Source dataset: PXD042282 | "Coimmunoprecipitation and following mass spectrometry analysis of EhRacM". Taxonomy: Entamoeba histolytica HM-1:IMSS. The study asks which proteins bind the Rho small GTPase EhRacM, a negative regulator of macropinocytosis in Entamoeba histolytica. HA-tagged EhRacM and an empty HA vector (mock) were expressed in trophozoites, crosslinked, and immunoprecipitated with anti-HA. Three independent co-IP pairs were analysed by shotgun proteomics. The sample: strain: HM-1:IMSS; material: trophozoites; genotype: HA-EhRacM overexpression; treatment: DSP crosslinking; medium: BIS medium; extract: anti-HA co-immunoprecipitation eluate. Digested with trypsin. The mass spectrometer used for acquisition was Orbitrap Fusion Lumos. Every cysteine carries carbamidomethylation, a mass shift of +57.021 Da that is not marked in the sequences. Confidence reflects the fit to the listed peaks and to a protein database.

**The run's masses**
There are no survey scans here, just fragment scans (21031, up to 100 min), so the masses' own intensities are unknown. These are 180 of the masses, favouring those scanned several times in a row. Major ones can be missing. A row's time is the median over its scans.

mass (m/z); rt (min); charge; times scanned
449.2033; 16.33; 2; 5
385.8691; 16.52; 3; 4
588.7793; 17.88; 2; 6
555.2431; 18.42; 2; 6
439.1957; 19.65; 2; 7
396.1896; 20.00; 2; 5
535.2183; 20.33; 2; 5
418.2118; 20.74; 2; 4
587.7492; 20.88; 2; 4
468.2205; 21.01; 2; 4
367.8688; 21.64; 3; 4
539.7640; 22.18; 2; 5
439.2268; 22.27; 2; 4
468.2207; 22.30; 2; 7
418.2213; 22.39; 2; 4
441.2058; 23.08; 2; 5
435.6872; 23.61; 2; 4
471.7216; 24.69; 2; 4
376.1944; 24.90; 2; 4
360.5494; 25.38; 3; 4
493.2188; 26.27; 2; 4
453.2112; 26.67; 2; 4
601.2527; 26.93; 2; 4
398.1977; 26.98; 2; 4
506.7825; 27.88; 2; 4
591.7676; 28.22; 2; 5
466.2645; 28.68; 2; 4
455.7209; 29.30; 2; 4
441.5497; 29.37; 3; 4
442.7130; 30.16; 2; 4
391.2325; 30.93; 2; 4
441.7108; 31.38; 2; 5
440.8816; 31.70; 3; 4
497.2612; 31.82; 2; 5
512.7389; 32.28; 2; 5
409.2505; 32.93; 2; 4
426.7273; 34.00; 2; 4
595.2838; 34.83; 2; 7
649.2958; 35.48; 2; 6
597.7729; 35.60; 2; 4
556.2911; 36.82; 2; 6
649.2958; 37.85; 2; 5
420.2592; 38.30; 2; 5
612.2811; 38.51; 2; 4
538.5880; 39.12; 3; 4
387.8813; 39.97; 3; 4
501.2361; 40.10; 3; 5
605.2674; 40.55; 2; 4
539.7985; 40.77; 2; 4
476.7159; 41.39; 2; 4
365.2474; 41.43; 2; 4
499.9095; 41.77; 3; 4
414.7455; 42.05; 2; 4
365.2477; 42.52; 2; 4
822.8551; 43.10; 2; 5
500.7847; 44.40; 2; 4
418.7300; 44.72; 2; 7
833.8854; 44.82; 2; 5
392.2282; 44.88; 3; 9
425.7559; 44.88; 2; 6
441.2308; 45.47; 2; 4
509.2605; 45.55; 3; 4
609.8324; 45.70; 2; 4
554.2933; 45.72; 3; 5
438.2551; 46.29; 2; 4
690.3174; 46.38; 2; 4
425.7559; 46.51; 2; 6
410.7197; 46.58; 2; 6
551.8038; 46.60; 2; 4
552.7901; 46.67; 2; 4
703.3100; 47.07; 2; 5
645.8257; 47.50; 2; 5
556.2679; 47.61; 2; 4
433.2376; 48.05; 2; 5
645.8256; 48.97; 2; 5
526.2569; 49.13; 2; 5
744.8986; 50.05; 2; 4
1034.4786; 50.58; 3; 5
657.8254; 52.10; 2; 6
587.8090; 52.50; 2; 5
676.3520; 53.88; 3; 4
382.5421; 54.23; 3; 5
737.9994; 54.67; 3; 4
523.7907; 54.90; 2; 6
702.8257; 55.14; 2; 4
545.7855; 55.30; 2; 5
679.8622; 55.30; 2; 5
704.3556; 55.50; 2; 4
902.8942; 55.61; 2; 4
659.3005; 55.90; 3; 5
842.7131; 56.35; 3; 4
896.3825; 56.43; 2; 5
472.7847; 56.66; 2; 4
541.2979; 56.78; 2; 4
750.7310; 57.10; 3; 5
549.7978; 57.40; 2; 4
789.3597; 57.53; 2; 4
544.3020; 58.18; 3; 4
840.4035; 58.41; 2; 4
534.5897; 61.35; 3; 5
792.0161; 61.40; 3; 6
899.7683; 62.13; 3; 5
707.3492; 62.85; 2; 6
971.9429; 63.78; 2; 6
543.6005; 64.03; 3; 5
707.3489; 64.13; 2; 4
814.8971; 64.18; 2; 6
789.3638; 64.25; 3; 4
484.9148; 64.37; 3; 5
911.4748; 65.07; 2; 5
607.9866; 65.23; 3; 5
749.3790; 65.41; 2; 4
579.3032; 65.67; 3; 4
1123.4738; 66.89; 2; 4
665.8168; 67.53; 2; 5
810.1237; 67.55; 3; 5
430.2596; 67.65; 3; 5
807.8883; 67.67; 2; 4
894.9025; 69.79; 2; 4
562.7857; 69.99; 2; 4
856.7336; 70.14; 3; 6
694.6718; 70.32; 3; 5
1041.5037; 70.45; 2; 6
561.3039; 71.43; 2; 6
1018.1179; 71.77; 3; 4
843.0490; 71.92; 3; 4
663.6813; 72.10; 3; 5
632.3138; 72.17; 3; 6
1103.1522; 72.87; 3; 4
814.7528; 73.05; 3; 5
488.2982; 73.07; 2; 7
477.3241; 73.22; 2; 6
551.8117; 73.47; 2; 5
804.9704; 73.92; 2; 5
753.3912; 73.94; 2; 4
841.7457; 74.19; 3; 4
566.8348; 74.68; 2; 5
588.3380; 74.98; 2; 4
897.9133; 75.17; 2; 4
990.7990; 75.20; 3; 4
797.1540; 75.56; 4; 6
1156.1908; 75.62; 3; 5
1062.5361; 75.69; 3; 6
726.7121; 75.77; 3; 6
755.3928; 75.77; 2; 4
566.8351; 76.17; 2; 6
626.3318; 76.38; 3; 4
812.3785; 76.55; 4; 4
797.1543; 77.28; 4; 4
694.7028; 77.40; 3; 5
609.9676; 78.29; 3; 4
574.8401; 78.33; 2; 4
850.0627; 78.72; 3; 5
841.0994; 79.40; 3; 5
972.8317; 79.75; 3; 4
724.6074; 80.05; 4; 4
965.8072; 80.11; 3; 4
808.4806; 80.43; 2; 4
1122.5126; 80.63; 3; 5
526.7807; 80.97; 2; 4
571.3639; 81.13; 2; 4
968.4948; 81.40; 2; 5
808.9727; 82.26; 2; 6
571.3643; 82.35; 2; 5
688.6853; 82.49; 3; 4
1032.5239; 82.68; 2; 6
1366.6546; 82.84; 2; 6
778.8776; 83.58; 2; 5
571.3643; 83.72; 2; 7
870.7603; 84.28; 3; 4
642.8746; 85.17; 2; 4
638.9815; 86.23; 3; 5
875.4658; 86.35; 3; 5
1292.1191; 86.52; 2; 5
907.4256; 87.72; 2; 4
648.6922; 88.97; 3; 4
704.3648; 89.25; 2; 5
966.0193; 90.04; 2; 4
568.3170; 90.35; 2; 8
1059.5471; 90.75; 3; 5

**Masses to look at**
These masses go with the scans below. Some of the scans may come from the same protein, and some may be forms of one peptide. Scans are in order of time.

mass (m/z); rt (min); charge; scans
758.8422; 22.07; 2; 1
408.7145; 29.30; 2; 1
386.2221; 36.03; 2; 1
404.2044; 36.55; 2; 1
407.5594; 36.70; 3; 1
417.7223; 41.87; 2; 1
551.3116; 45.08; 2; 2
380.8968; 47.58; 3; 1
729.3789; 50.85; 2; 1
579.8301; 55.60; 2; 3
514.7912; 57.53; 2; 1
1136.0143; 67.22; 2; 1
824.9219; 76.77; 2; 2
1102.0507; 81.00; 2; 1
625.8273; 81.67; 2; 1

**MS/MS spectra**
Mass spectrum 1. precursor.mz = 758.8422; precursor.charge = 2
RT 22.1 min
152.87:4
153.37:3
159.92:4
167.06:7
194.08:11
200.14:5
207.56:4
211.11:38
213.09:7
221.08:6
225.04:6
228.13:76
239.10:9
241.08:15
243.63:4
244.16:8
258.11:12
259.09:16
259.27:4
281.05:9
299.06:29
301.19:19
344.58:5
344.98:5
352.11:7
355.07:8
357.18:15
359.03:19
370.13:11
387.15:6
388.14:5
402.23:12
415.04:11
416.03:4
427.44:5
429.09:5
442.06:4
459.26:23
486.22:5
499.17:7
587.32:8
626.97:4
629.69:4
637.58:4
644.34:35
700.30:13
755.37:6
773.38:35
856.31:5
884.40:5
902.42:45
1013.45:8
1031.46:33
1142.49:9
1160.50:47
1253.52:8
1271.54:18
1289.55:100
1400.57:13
Assigned peaks: 244.16 y2 +PK; 301.19 y3 +G; 402.23 y4 +T; 459.26 y5 +G; 587.32 y6 +Q; 644.34 y7 +G; 773.38 y8 +E; 902.42 y9 +E; 1031.46 y10 +E; 1160.50 y11 +E; 1289.55 y12 +E; 228.13 b2 +VQ; 357.18 b3 +E; 486.22 b4 +E; 755.37 y8-H2O; 884.40 y9-H2O; 1013.45 y10-H2O; 1142.49 y11-H2O; 1271.54 y12-H2O; 1400.57 y13-NH3; 700.30 y13-H2O++; 211.11 b2-NH3; 200.14 a2; 241.08 int EE-H2O; 258.11 int QE; 259.09 int EE; 370.13 int EEE-H2O; 387.15 int QEE; 388.14 int EEE
Candidate peptides:
1. VQEEEEEGQGTGPK [0.99]

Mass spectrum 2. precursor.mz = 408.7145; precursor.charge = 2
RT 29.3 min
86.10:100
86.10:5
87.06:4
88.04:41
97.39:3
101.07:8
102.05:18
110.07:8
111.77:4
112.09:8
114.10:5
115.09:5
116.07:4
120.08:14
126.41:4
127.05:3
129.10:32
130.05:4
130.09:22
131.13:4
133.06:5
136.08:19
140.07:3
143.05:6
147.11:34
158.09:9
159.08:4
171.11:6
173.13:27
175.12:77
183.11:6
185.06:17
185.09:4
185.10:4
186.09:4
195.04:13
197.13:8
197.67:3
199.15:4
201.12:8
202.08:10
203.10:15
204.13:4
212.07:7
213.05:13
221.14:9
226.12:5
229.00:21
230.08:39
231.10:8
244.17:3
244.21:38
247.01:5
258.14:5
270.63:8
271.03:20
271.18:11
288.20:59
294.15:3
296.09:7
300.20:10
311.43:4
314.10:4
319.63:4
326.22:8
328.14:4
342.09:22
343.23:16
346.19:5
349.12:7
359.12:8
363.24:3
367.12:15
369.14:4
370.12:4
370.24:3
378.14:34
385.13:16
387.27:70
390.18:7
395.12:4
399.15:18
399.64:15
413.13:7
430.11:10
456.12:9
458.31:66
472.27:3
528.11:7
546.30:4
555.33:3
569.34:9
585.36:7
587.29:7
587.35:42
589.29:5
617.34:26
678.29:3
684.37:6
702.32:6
Assigned peaks: 175.12 y1 +R; 288.20 y2 +L; 387.27 y3 +V; 458.31 y4 +A; 587.35 y5 +E; 230.08 b2 +DN; 359.12 b3 +E; 158.09 y1-NH3; 271.18 y2-NH3; 370.24 y3-NH3; 221.14 y4-NH3++; 569.34 y5-H2O; 684.37 y6-NH3; 212.07 b2-H2O; 213.05 b2-NH3; 342.09 b3-NH3; 413.13 b4-NH3; 88.04 a1; 202.08 a2; 171.11 int AV; 86.10 immonium L/I; 87.06 immonium N; 102.05 immonium E; 112.09 immonium R-NH3
Candidate peptides:
1. DNEAVLR [0.99]

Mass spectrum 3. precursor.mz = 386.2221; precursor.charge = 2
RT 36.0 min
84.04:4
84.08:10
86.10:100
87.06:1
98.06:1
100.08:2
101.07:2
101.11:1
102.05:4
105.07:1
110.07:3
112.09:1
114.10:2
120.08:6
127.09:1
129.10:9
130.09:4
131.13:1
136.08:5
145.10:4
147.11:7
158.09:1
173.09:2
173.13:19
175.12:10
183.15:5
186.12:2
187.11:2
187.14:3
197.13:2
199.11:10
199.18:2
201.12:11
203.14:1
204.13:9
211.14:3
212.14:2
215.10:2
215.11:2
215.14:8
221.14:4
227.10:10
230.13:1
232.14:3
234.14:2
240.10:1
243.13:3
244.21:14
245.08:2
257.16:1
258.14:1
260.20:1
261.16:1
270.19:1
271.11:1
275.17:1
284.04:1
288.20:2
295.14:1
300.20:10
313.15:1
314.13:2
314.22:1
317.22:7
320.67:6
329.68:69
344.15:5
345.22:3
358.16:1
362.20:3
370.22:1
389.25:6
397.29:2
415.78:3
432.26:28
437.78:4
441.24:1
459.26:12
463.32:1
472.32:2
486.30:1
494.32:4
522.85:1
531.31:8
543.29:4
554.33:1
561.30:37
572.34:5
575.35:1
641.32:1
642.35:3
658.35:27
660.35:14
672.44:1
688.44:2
Assigned peaks: 175.12 y1 +R; 232.14 y2 +G; 345.22 y3 +L; 432.26 y4 +S; 561.30 y5 +E; 658.35 y6 +P; 329.68 y6++; 211.14 b2 +LP; 158.09 y1-NH3; 215.11 y2-NH3; 543.29 y5-H2O; 641.32 y6-NH3; 320.67 y6-H2O++; 183.15 a2; 173.13 int SL-CO; 199.11 int PE-CO; 201.12 int SL; 227.10 int PE; 258.14 int SLG; 314.13 int PES; 84.04 immonium E-H2O; 86.10 immonium L/I; 102.05 immonium E; 112.09 immonium R-NH3
Candidate peptides:
1. LPESLGR [0.99]

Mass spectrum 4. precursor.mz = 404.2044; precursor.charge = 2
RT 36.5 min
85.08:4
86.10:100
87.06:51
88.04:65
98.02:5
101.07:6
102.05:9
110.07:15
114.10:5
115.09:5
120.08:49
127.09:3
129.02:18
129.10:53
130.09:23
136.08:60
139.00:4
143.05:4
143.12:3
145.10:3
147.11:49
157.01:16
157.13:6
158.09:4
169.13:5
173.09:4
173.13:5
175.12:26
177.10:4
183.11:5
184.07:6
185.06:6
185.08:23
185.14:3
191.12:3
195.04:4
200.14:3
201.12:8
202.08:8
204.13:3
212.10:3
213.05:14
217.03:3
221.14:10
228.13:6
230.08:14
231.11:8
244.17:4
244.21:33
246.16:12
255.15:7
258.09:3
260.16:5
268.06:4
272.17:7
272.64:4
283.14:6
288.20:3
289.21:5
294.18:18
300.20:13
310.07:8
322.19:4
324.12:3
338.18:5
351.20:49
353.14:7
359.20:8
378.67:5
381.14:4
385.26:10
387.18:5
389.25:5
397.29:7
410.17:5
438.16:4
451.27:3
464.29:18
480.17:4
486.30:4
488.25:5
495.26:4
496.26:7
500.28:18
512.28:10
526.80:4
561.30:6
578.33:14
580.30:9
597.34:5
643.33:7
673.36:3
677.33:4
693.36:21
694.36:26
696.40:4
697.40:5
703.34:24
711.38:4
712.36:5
Assigned peaks: 147.11 y1 +K; 294.18 y2 +F; 351.20 y3 +G; 464.29 y4 +L; 578.33 y5 +N; 693.36 y6 +D; 230.08 b2 +ND; 129.10 y1-H2O; 130.09 y1-NH3; 561.30 y5-NH3; 213.05 b2-NH3; 87.06 a1; 202.08 a2; 86.10 immonium L/I; 88.04 immonium D; 120.08 immonium F
Candidate peptides:
1. NDNLGFK [0.99]
Probable co-eluting peptide: ATKPNPVDLPR [z=3] - 173.09 b2; 175.12 y1; 272.17 y2; 385.26 y3; 500.28 y4; 512.28 b5; 696.40 y6

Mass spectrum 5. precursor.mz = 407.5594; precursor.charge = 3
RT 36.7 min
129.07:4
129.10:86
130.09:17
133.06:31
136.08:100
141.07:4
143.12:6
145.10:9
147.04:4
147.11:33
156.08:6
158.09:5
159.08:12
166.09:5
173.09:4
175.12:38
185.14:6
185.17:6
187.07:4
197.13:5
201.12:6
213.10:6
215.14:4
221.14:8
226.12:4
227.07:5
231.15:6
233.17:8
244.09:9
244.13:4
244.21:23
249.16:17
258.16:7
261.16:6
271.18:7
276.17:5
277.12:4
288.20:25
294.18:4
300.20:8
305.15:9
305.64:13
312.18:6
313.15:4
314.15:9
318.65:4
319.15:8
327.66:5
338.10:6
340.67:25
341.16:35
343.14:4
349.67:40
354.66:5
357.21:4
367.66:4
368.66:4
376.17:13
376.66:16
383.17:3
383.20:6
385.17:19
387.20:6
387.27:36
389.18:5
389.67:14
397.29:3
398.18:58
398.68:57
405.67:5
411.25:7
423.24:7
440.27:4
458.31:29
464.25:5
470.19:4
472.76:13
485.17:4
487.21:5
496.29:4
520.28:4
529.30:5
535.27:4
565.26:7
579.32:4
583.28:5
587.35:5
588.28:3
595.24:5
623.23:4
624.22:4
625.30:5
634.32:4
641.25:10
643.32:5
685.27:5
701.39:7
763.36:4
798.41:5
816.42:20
Against scan 2, this peptide measures about 404.24 Da heavier. Recurring here: scan 2's y1, y2, y3, y4 and y5. Shifted by that mass: that scan's b2 to 634.32 (b5 here), b3 to 763.36 (b6 here).
Assigned peaks: 175.12 y1 +R; 288.20 y2 +L; 387.27 y3 +V; 458.31 y4 +A; 587.35 y5 +E; 294.18 y5++; 701.39 y6 +N; 816.42 y7 +D; 472.76 y8++ +K; 529.30 y9++ +L; 520.28 b4; 634.32 b5 +N; 763.36 b6 +E; 158.09 y1-NH3; 271.18 y2-NH3; 221.14 y4-NH3++; 798.41 y7-H2O; 464.25 y8-NH3++; 249.16 a2; 357.21 int LKD; 487.21 int KDNE; 136.08 immonium Y
Candidate peptides:
1. YLKDNEAVLR [0.99]

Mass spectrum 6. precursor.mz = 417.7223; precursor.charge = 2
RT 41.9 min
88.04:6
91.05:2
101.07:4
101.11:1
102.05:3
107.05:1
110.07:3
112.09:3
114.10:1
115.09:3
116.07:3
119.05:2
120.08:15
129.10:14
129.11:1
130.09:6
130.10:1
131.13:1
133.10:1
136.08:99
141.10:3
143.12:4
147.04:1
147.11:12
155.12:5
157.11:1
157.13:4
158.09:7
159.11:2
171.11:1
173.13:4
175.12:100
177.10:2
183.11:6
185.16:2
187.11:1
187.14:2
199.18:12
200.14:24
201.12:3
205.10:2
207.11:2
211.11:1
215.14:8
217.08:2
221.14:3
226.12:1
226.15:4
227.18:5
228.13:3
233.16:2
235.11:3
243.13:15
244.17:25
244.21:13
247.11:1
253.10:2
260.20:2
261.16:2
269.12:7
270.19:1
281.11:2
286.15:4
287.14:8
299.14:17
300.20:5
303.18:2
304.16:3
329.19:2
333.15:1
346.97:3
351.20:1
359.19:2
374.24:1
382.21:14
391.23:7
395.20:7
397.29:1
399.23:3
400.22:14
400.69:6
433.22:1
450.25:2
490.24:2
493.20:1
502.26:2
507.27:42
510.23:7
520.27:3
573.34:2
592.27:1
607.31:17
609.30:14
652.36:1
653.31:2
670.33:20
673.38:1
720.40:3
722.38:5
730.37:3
Assigned peaks: 147.11 y1 +K; 244.17 y2 +P; 391.23 y3 +F; 520.27 y4 +E; 607.31 y5 +S; 304.16 y5++; 720.40 y6 +L; 228.13 b2 +NL; 129.10 y1-H2O; 130.09 y1-NH3; 226.15 y2-H2O; 502.26 y4-H2O; 211.11 b2-NH3; 200.14 a2; 101.11 immonium K; 102.05 immonium E; 120.08 immonium F
Candidate peptides:
1. NLSEFPK [0.99]

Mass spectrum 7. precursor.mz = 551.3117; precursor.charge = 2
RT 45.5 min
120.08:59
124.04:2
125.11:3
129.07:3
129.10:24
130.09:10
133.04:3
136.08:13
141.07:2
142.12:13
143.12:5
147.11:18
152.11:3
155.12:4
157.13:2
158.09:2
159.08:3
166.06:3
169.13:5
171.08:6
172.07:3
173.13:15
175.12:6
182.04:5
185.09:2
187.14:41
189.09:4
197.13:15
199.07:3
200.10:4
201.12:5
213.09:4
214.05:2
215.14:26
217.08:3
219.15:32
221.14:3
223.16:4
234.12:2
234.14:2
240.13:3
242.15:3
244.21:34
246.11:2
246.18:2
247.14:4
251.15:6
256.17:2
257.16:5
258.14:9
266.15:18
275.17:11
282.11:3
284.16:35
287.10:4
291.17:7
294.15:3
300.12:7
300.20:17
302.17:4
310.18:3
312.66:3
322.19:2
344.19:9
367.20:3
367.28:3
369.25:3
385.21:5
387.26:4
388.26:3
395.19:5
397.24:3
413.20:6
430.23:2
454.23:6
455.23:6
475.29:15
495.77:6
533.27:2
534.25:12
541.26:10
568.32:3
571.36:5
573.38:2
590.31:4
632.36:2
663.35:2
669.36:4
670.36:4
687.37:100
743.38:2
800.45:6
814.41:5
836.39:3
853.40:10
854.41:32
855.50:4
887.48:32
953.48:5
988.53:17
Assigned peaks: 147.11 y1 +K; 275.17 y2 +Q; 388.26 y3 +I; 475.29 y4 +S; 590.31 y5 +D; 687.37 y6 +P; 344.19 y6++; 800.45 y7 +I; 887.48 y8 +S; 988.53 y9 +T; 215.14 b2 +IT; 302.17 b3 +S; 129.10 y1-H2O; 130.09 y1-NH3; 257.16 y2-H2O; 258.14 y2-NH3; 669.36 y6-H2O; 197.13 b2-H2O; 284.16 b3-H2O; 397.24 b4-H2O; 187.14 a2; 171.08 int TS-H2O; 173.13 int SI-CO; 185.09 int PD-CO; 189.09 int TS; 201.12 int SI; 213.09 int PD; 242.15 int IQ; 282.11 int PDS-H2O; 300.12 int PDS; 413.20 int SIPD; 541.26 int PDSIQ
Candidate peptides:
1. ITSIPDSIQK [0.99]

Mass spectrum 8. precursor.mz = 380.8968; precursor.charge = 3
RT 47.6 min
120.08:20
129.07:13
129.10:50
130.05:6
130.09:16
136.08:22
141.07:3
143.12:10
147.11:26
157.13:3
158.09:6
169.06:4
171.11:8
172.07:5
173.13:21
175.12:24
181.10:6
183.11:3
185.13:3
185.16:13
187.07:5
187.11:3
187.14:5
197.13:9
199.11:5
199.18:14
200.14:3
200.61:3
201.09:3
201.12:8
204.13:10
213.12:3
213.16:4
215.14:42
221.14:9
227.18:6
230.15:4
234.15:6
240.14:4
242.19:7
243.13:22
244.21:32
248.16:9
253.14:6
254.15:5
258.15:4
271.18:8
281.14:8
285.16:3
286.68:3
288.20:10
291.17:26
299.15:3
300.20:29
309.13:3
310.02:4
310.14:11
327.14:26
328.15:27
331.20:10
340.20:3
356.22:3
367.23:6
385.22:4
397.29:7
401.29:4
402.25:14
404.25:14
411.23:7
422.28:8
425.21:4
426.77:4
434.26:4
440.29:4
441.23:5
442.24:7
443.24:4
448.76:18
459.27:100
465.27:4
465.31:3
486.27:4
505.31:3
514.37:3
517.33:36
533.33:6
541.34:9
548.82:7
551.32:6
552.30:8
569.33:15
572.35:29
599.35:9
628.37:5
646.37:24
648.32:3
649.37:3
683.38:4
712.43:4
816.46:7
Assigned peaks: 175.12 y1 +R; 288.20 y2 +L; 402.25 y3 +N; 459.27 y4 +G; 572.35 y5 +I; 286.68 y5++; 242.19 b2 +KL; 440.29 b4 +PT; 569.33 b5 +E; 158.09 y1-NH3; 271.18 y2-NH3; 385.22 y3-NH3; 442.24 y4-NH3; 683.38 y6-H2O; 422.28 b4-H2O; 551.32 b5-H2O; 552.30 b5-NH3; 541.34 a5; 285.16 int IGN; 310.14 int PTE-H2O; 328.15 int PTE; 441.23 int LPTE
Candidate peptides:
1. KLPTEIGNLR [0.99]

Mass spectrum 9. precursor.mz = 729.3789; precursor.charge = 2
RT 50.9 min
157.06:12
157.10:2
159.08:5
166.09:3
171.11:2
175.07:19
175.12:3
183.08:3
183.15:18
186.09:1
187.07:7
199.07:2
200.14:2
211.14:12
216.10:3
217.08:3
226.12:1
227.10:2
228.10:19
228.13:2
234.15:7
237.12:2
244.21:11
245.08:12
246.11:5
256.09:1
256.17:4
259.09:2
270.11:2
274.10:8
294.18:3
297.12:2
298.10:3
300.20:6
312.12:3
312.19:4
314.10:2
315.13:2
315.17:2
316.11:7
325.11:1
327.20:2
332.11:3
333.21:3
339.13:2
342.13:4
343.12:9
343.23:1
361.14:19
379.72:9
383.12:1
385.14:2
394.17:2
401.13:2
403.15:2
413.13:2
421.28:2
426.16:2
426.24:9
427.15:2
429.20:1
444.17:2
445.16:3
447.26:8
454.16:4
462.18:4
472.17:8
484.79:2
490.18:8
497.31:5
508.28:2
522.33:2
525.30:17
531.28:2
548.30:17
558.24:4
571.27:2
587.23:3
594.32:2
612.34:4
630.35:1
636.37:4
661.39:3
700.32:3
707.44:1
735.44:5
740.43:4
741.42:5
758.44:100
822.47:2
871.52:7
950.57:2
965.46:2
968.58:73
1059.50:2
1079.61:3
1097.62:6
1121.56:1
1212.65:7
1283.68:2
Assigned peaks: 234.15 y2 +SK; 333.21 y3 +V; 447.26 y4 +N; 548.30 y5 +T; 661.39 y6 +I; 758.44 y7 +P; 379.72 y7++; 871.52 y8 +I; 968.58 y9 +P; 484.79 y9++; 1097.62 y10 +E; 1212.65 y11 +D; 1283.68 y12 +A; 175.07 b2 +SS; 246.11 b3 +A; 361.14 b4 +D; 490.18 b5 +E; 587.23 b6 +P; 700.32 b7 +I; 531.28 y5-NH3; 740.43 y7-H2O; 741.42 y7-NH3; 950.57 y9-H2O; 1079.61 y10-H2O; 157.06 b2-H2O; 228.10 b3-H2O; 343.12 b4-H2O; 472.17 b5-H2O; 462.18 a5; 159.08 int SA; 183.15 int PI-CO; 187.07 int AD; 211.14 int PI; 216.10 int TN; 217.08 int DE-CO; 227.10 int EP; 245.08 int DE; 256.09 int SAD-H2O; 274.10 int SAD; 294.18 int PIT-H2O; 298.10 int ADE-H2O; 312.19 int PIT; 315.17 int TNV; 316.11 int ADE; 342.13 int DEP; 403.15 int SADE; 421.28 int PIPI; 426.24 int PITN; 522.33 int PIPIT; 525.30 int PITNV; 612.34 int PITNVS; 636.37 int PIPITN
Candidate peptides:
1. SSADEPIPITNVSK [0.99]

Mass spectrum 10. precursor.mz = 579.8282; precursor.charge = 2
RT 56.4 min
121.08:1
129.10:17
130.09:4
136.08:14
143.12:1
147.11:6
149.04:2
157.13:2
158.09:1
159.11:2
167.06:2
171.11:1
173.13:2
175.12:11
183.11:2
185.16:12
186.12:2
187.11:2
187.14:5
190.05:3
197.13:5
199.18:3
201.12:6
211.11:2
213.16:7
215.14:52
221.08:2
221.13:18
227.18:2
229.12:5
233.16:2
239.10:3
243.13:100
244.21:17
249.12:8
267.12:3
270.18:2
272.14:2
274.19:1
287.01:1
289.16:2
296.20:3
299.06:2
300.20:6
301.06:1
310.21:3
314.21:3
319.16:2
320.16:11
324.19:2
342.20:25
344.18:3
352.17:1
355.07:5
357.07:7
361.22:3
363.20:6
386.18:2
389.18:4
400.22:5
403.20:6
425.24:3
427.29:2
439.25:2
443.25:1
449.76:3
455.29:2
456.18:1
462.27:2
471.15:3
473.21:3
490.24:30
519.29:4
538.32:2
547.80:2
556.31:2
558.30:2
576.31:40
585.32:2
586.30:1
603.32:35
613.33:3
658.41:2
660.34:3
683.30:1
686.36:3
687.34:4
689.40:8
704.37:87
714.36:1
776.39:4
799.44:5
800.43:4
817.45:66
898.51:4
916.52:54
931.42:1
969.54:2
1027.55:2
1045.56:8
Assigned peaks: 175.12 y1 +R; 289.16 y2 +N; 403.20 y3 +N; 490.24 y4 +S; 603.32 y5 +L; 704.37 y6 +T; 817.45 y7 +L; 916.52 y8 +V; 1045.56 y9 +E; 243.13 b2 +LE; 342.20 b3 +V; 455.29 b4 +L; 158.09 y1-NH3; 272.14 y2-NH3; 386.18 y3-NH3; 473.21 y4-NH3; 585.32 y5-H2O; 586.30 y5-NH3; 686.36 y6-H2O; 687.34 y6-NH3; 799.44 y7-H2O; 800.43 y7-NH3; 400.22 y7-H2O++; 898.51 y8-H2O; 449.76 y8-H2O++; 1027.55 y9-H2O; 324.19 b3-H2O; 538.32 b5-H2O; 215.14 a2; 314.21 a3; 427.29 a4; 173.13 int LS-CO; 183.11 int LS-H2O; 185.16 int VL-CO; 201.12 int LS; 211.11 int EV-H2O; 213.16 int VL; 229.12 int EV; 443.25 int EVLT
Candidate peptides:
1. LEVLTLSNNR [0.99]

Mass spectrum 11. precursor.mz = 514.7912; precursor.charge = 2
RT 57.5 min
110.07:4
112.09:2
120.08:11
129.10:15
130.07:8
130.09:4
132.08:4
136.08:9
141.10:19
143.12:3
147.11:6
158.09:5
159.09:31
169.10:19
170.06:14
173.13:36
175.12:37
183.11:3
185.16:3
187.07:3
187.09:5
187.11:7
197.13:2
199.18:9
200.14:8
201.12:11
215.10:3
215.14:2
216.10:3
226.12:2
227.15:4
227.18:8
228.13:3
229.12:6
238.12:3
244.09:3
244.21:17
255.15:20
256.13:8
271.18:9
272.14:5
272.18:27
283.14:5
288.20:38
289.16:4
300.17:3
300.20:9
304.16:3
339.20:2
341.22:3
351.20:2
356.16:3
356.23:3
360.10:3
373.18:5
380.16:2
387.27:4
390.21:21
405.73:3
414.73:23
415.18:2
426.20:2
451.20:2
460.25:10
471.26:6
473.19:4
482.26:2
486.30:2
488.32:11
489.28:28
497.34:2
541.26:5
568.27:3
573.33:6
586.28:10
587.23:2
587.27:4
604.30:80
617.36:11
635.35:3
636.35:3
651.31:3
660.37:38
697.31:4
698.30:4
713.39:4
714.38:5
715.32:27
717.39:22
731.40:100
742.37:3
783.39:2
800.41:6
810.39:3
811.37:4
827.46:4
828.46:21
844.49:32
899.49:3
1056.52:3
Assigned peaks: 175.12 y1 +R; 288.20 y2 +L; 460.25 y4 +GD; 573.33 y5 +I; 660.37 y6 +S; 731.40 y7 +A; 828.46 y8 +P; 414.73 y8++; 201.12 b2 +SL; 158.09 y1-NH3; 271.18 y2-NH3; 713.39 y7-H2O; 714.38 y7-NH3; 405.73 y8-H2O++; 183.11 b2-H2O; 351.20 b4-H2O; 173.13 a2; 238.12 int PAS-H2O; 256.13 int PAS; 541.26 int PASIGD; 112.09 immonium R-NH3
Candidate peptides:
1. SLPASIGDLR [0.99]

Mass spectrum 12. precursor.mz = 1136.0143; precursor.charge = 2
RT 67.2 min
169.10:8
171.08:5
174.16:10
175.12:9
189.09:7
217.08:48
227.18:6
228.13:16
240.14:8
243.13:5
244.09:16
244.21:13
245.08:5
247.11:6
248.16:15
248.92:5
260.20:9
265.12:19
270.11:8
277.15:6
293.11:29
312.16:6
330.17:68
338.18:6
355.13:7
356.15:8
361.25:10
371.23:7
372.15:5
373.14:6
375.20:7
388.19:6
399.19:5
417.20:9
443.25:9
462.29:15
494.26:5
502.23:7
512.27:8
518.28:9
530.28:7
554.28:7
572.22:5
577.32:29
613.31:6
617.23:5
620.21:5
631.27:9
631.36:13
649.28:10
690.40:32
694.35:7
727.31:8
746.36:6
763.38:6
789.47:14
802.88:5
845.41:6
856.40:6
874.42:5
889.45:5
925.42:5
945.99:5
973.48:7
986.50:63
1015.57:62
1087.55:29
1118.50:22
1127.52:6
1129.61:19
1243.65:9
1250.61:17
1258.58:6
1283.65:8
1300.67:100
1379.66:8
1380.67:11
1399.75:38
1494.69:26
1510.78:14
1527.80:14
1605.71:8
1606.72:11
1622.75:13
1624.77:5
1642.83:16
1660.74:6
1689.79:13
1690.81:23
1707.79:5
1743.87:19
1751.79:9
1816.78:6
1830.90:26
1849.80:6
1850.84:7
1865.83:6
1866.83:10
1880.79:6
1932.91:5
Assigned peaks: 260.20 y2 +LK; 518.28 y4 +EE; 631.36 y5 +L; 889.45 y7 +EE; 986.50 y8 +P; 1087.55 y9 +T; 1250.61 y10 +Y; 1379.66 y11 +E; 1494.69 y12 +D; 1622.75 y13 +Q; 1751.79 y14 +E; 1865.83 y15 +N; 293.11 b2 +EY; 649.28 b5 +LNE; 371.23 y3-H2O; 1605.71 y13-NH3; 802.88 y13-H2O++; 388.19 b3-H2O; 502.23 b4-H2O; 631.27 b5-H2O; 265.12 a2; 355.13 int EQD-H2O; 356.15 int PEE; 372.15 int NEQ; 373.14 int EQD; 727.31 int PEELEE; 1380.67 y11 isotope; 1606.72 y13-NH3 isotope; 1866.83 y15 isotope
Candidate peptides:
1. EYLNEQDEYTPEELEELK [0.99]

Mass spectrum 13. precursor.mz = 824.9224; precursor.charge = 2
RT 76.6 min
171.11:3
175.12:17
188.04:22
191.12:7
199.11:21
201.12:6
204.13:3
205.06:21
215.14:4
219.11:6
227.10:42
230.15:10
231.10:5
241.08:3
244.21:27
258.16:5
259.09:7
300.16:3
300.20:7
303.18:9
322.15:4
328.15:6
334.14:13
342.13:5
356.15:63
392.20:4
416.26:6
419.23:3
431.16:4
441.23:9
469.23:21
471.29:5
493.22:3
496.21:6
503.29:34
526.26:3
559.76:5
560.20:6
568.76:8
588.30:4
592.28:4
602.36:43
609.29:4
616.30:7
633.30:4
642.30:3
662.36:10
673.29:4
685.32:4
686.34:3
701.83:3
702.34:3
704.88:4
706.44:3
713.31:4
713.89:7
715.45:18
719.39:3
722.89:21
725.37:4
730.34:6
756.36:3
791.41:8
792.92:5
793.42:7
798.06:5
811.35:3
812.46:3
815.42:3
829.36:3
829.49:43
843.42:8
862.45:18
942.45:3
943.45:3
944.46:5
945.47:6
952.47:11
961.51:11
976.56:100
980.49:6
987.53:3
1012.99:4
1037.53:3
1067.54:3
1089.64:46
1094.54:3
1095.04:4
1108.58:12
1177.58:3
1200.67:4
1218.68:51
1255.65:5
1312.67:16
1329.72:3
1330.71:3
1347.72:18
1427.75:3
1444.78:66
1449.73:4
Assigned peaks: 175.12 y1 +R; 303.18 y2 +Q; 416.26 y3 +L; 503.29 y4 +S; 602.36 y5 +V; 715.45 y6 +I; 829.49 y7 +N; 976.56 y8 +F; 1089.64 y9 +I; 1218.68 y10 +E; 1347.72 y11 +E; 1444.78 y12 +P; 722.89 y12++; 205.06 b2 +GM(ox); 431.16 b4 +PE; 560.20 b5 +E; 673.29 b6 +I; 812.46 y7-NH3; 1200.67 y10-H2O; 1329.72 y11-H2O; 1330.71 y11-NH3; 1427.75 y12-NH3; 713.89 y12-H2O++; 496.21 b5-CH4SO; 609.29 b6-CH4SO; 756.36 b7-CH4SO; 792.92 prec-CH4SO++; 199.11 int PE-CO; 201.12 int SL; 227.10 int PE; 231.10 int EE-CO; 241.08 int EE-H2O; 259.09 int EE; 356.15 int PEE; 469.23 int PEEI; 616.30 int PEEIF; 730.34 int PEEIFN; 793.42 prec-CH4SO++ isotope
Candidate peptides:
1. GM(ox)PEEIFNIVSLQR [0.99]

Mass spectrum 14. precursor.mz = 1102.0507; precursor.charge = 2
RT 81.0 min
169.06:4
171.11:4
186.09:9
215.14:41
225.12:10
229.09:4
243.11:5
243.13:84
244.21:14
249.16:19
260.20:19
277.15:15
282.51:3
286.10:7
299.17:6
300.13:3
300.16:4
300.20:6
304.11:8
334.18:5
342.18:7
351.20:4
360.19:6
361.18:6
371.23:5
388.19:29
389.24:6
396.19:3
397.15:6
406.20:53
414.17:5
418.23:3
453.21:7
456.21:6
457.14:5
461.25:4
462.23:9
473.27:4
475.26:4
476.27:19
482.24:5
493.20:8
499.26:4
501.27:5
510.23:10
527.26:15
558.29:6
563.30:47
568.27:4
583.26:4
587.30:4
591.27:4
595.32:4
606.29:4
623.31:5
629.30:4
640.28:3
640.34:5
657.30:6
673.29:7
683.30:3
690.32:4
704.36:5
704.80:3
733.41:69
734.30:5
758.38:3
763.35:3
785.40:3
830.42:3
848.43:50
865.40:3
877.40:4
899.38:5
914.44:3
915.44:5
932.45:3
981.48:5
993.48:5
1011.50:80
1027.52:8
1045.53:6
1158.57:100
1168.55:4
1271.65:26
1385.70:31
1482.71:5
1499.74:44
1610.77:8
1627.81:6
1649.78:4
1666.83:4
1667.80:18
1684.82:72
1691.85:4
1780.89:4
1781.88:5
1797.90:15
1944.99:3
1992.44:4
Assigned peaks: 260.20 y2 +IK; 389.24 y3 +E; 476.27 y4 +S; 563.30 y5 +S; 733.41 y7 +GI; 848.43 y8 +D; 1011.50 y9 +Y; 1158.57 y10 +F; 1271.65 y11 +L; 1385.70 y12 +N; 1499.74 y13 +N; 1627.81 y14 +Q; 1684.82 y15 +G; 1797.90 y16 +L; 243.13 b2 +EL; 406.20 b3 +Y; 704.36 b6 +LGQ; 932.45 b8 +NN; 1045.53 b9 +L; 371.23 y3-H2O; 830.42 y8-H2O; 993.48 y9-H2O; 1482.71 y13-NH3; 1610.77 y14-NH3; 1667.80 y15-NH3; 225.12 b2-H2O; 388.19 b3-H2O; 501.27 b4-H2O; 558.29 b5-H2O; 914.44 b8-H2O; 1027.52 b9-H2O; 215.14 a2; 171.11 int LG; 186.09 int GQ; 229.09 int NN; 243.11 int QN; 249.16 int LY-CO; 277.15 int LY; 286.10 int SSE-H2O; 299.17 int LGQ; 300.13 int GQN; 304.11 int SSE; 334.18 int YLG; 342.18 int NNL; 414.17 int GQNN; 462.23 int YLGQ
Candidate peptides:
1. ELYLGQNNLFYDGISSEIK [0.99]

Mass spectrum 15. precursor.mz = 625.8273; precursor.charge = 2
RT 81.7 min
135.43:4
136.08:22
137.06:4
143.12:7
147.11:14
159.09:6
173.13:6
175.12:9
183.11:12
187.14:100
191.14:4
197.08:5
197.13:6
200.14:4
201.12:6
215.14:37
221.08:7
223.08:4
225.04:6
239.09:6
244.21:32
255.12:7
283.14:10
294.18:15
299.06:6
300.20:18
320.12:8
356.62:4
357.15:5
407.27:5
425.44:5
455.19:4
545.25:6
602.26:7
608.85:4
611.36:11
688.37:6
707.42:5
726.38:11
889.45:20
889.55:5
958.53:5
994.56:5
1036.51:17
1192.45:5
Assigned peaks: 147.11 y1 +K; 294.18 y2 +F; 407.27 y3 +I; 611.36 y5 +GF; 726.38 y6 +D; 889.45 y7 +Y; 1036.51 y8 +F; 215.14 b2 +TL; 197.13 b2-H2O; 187.14 a2; 320.12 int DGF; 136.08 immonium Y
Candidate peptides:
1. TLFYDGFIFK [0.99]

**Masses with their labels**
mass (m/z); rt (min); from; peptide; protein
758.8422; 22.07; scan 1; VQEEEEEGQGTGPK; Sulfite exporter TauE/SafE family protein (C4M550)
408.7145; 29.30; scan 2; DNEAVLR; Leucine-rich repeat and death domain-containing protein 1 (C4M0K6)
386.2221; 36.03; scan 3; LPESLGR; Leucine-rich repeat and death domain-containing protein 1 (C4M0K6)
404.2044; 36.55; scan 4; NDNLGFK; Sulfite exporter TauE/SafE family protein (C4M550)
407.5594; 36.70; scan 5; YLKDNEAVLR; Leucine-rich repeat and death domain-containing protein 1 (C4M0K6)
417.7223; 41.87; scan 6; NLSEFPK; Leucine-rich repeat and death domain-containing protein 1 (C4M0K6)
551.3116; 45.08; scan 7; ITSIPDSIQK; Leucine-rich repeat and death domain-containing protein 1 (C4M0K6)
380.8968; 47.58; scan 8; KLPTEIGNLR; Leucine-rich repeat and death domain-containing protein 1 (C4M0K6)
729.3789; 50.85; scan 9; SSADEPIPITNVSK; S-phase kinase-associated protein 1A, putative (C4M0Y3)
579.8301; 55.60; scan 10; LEVLTLSNNR; Leucine-rich repeat and death domain-containing protein 1 (C4M0K6)
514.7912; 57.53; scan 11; SLPASIGDLR; Leucine-rich repeat and death domain-containing protein 1 (C4M0K6)
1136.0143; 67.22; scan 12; EYLNEQDEYTPEELEELK; S-phase kinase-associated protein 1A, putative (C4M0Y3)
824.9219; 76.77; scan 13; GM(ox)PEEIFNIVSLQR; Leucine-rich repeat and death domain-containing protein 1 (C4M0K6)
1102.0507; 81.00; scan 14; ELYLGQNNLFYDGISSEIK; Leucine-rich repeat and death domain-containing protein 1 (C4M0K6)
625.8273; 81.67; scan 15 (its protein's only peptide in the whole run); TLFYDGFIFK; Transcription initiation factor SPT5, putative (C4LVU5) (rests on one peptide)

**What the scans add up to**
- Scans 1 and 4: 2 peptides of Sulfite exporter TauE/SafE family protein (EHI_078310, C4M550). These scans cover residues 185-198 and 438-444 of its 460 residues.
- Scans 2, 3, 5, 6, 7, 8, 10, 11, 13 and 14: 10 peptides of Leucine-rich repeat and death domain-containing protein 1 (EHI_024640, C4M0K6). These scans cover residues 27-33, 63-82, 88-106, 169-178, 284-297, 402-408, 424-433 and 487-496 of its 508 residues.
- Scans 9 and 12: 2 peptides of S-phase kinase-associated protein 1A, putative (EHI_134960, C4M0Y3). These scans cover residues 37-50 and 136-153 of its 158 residues.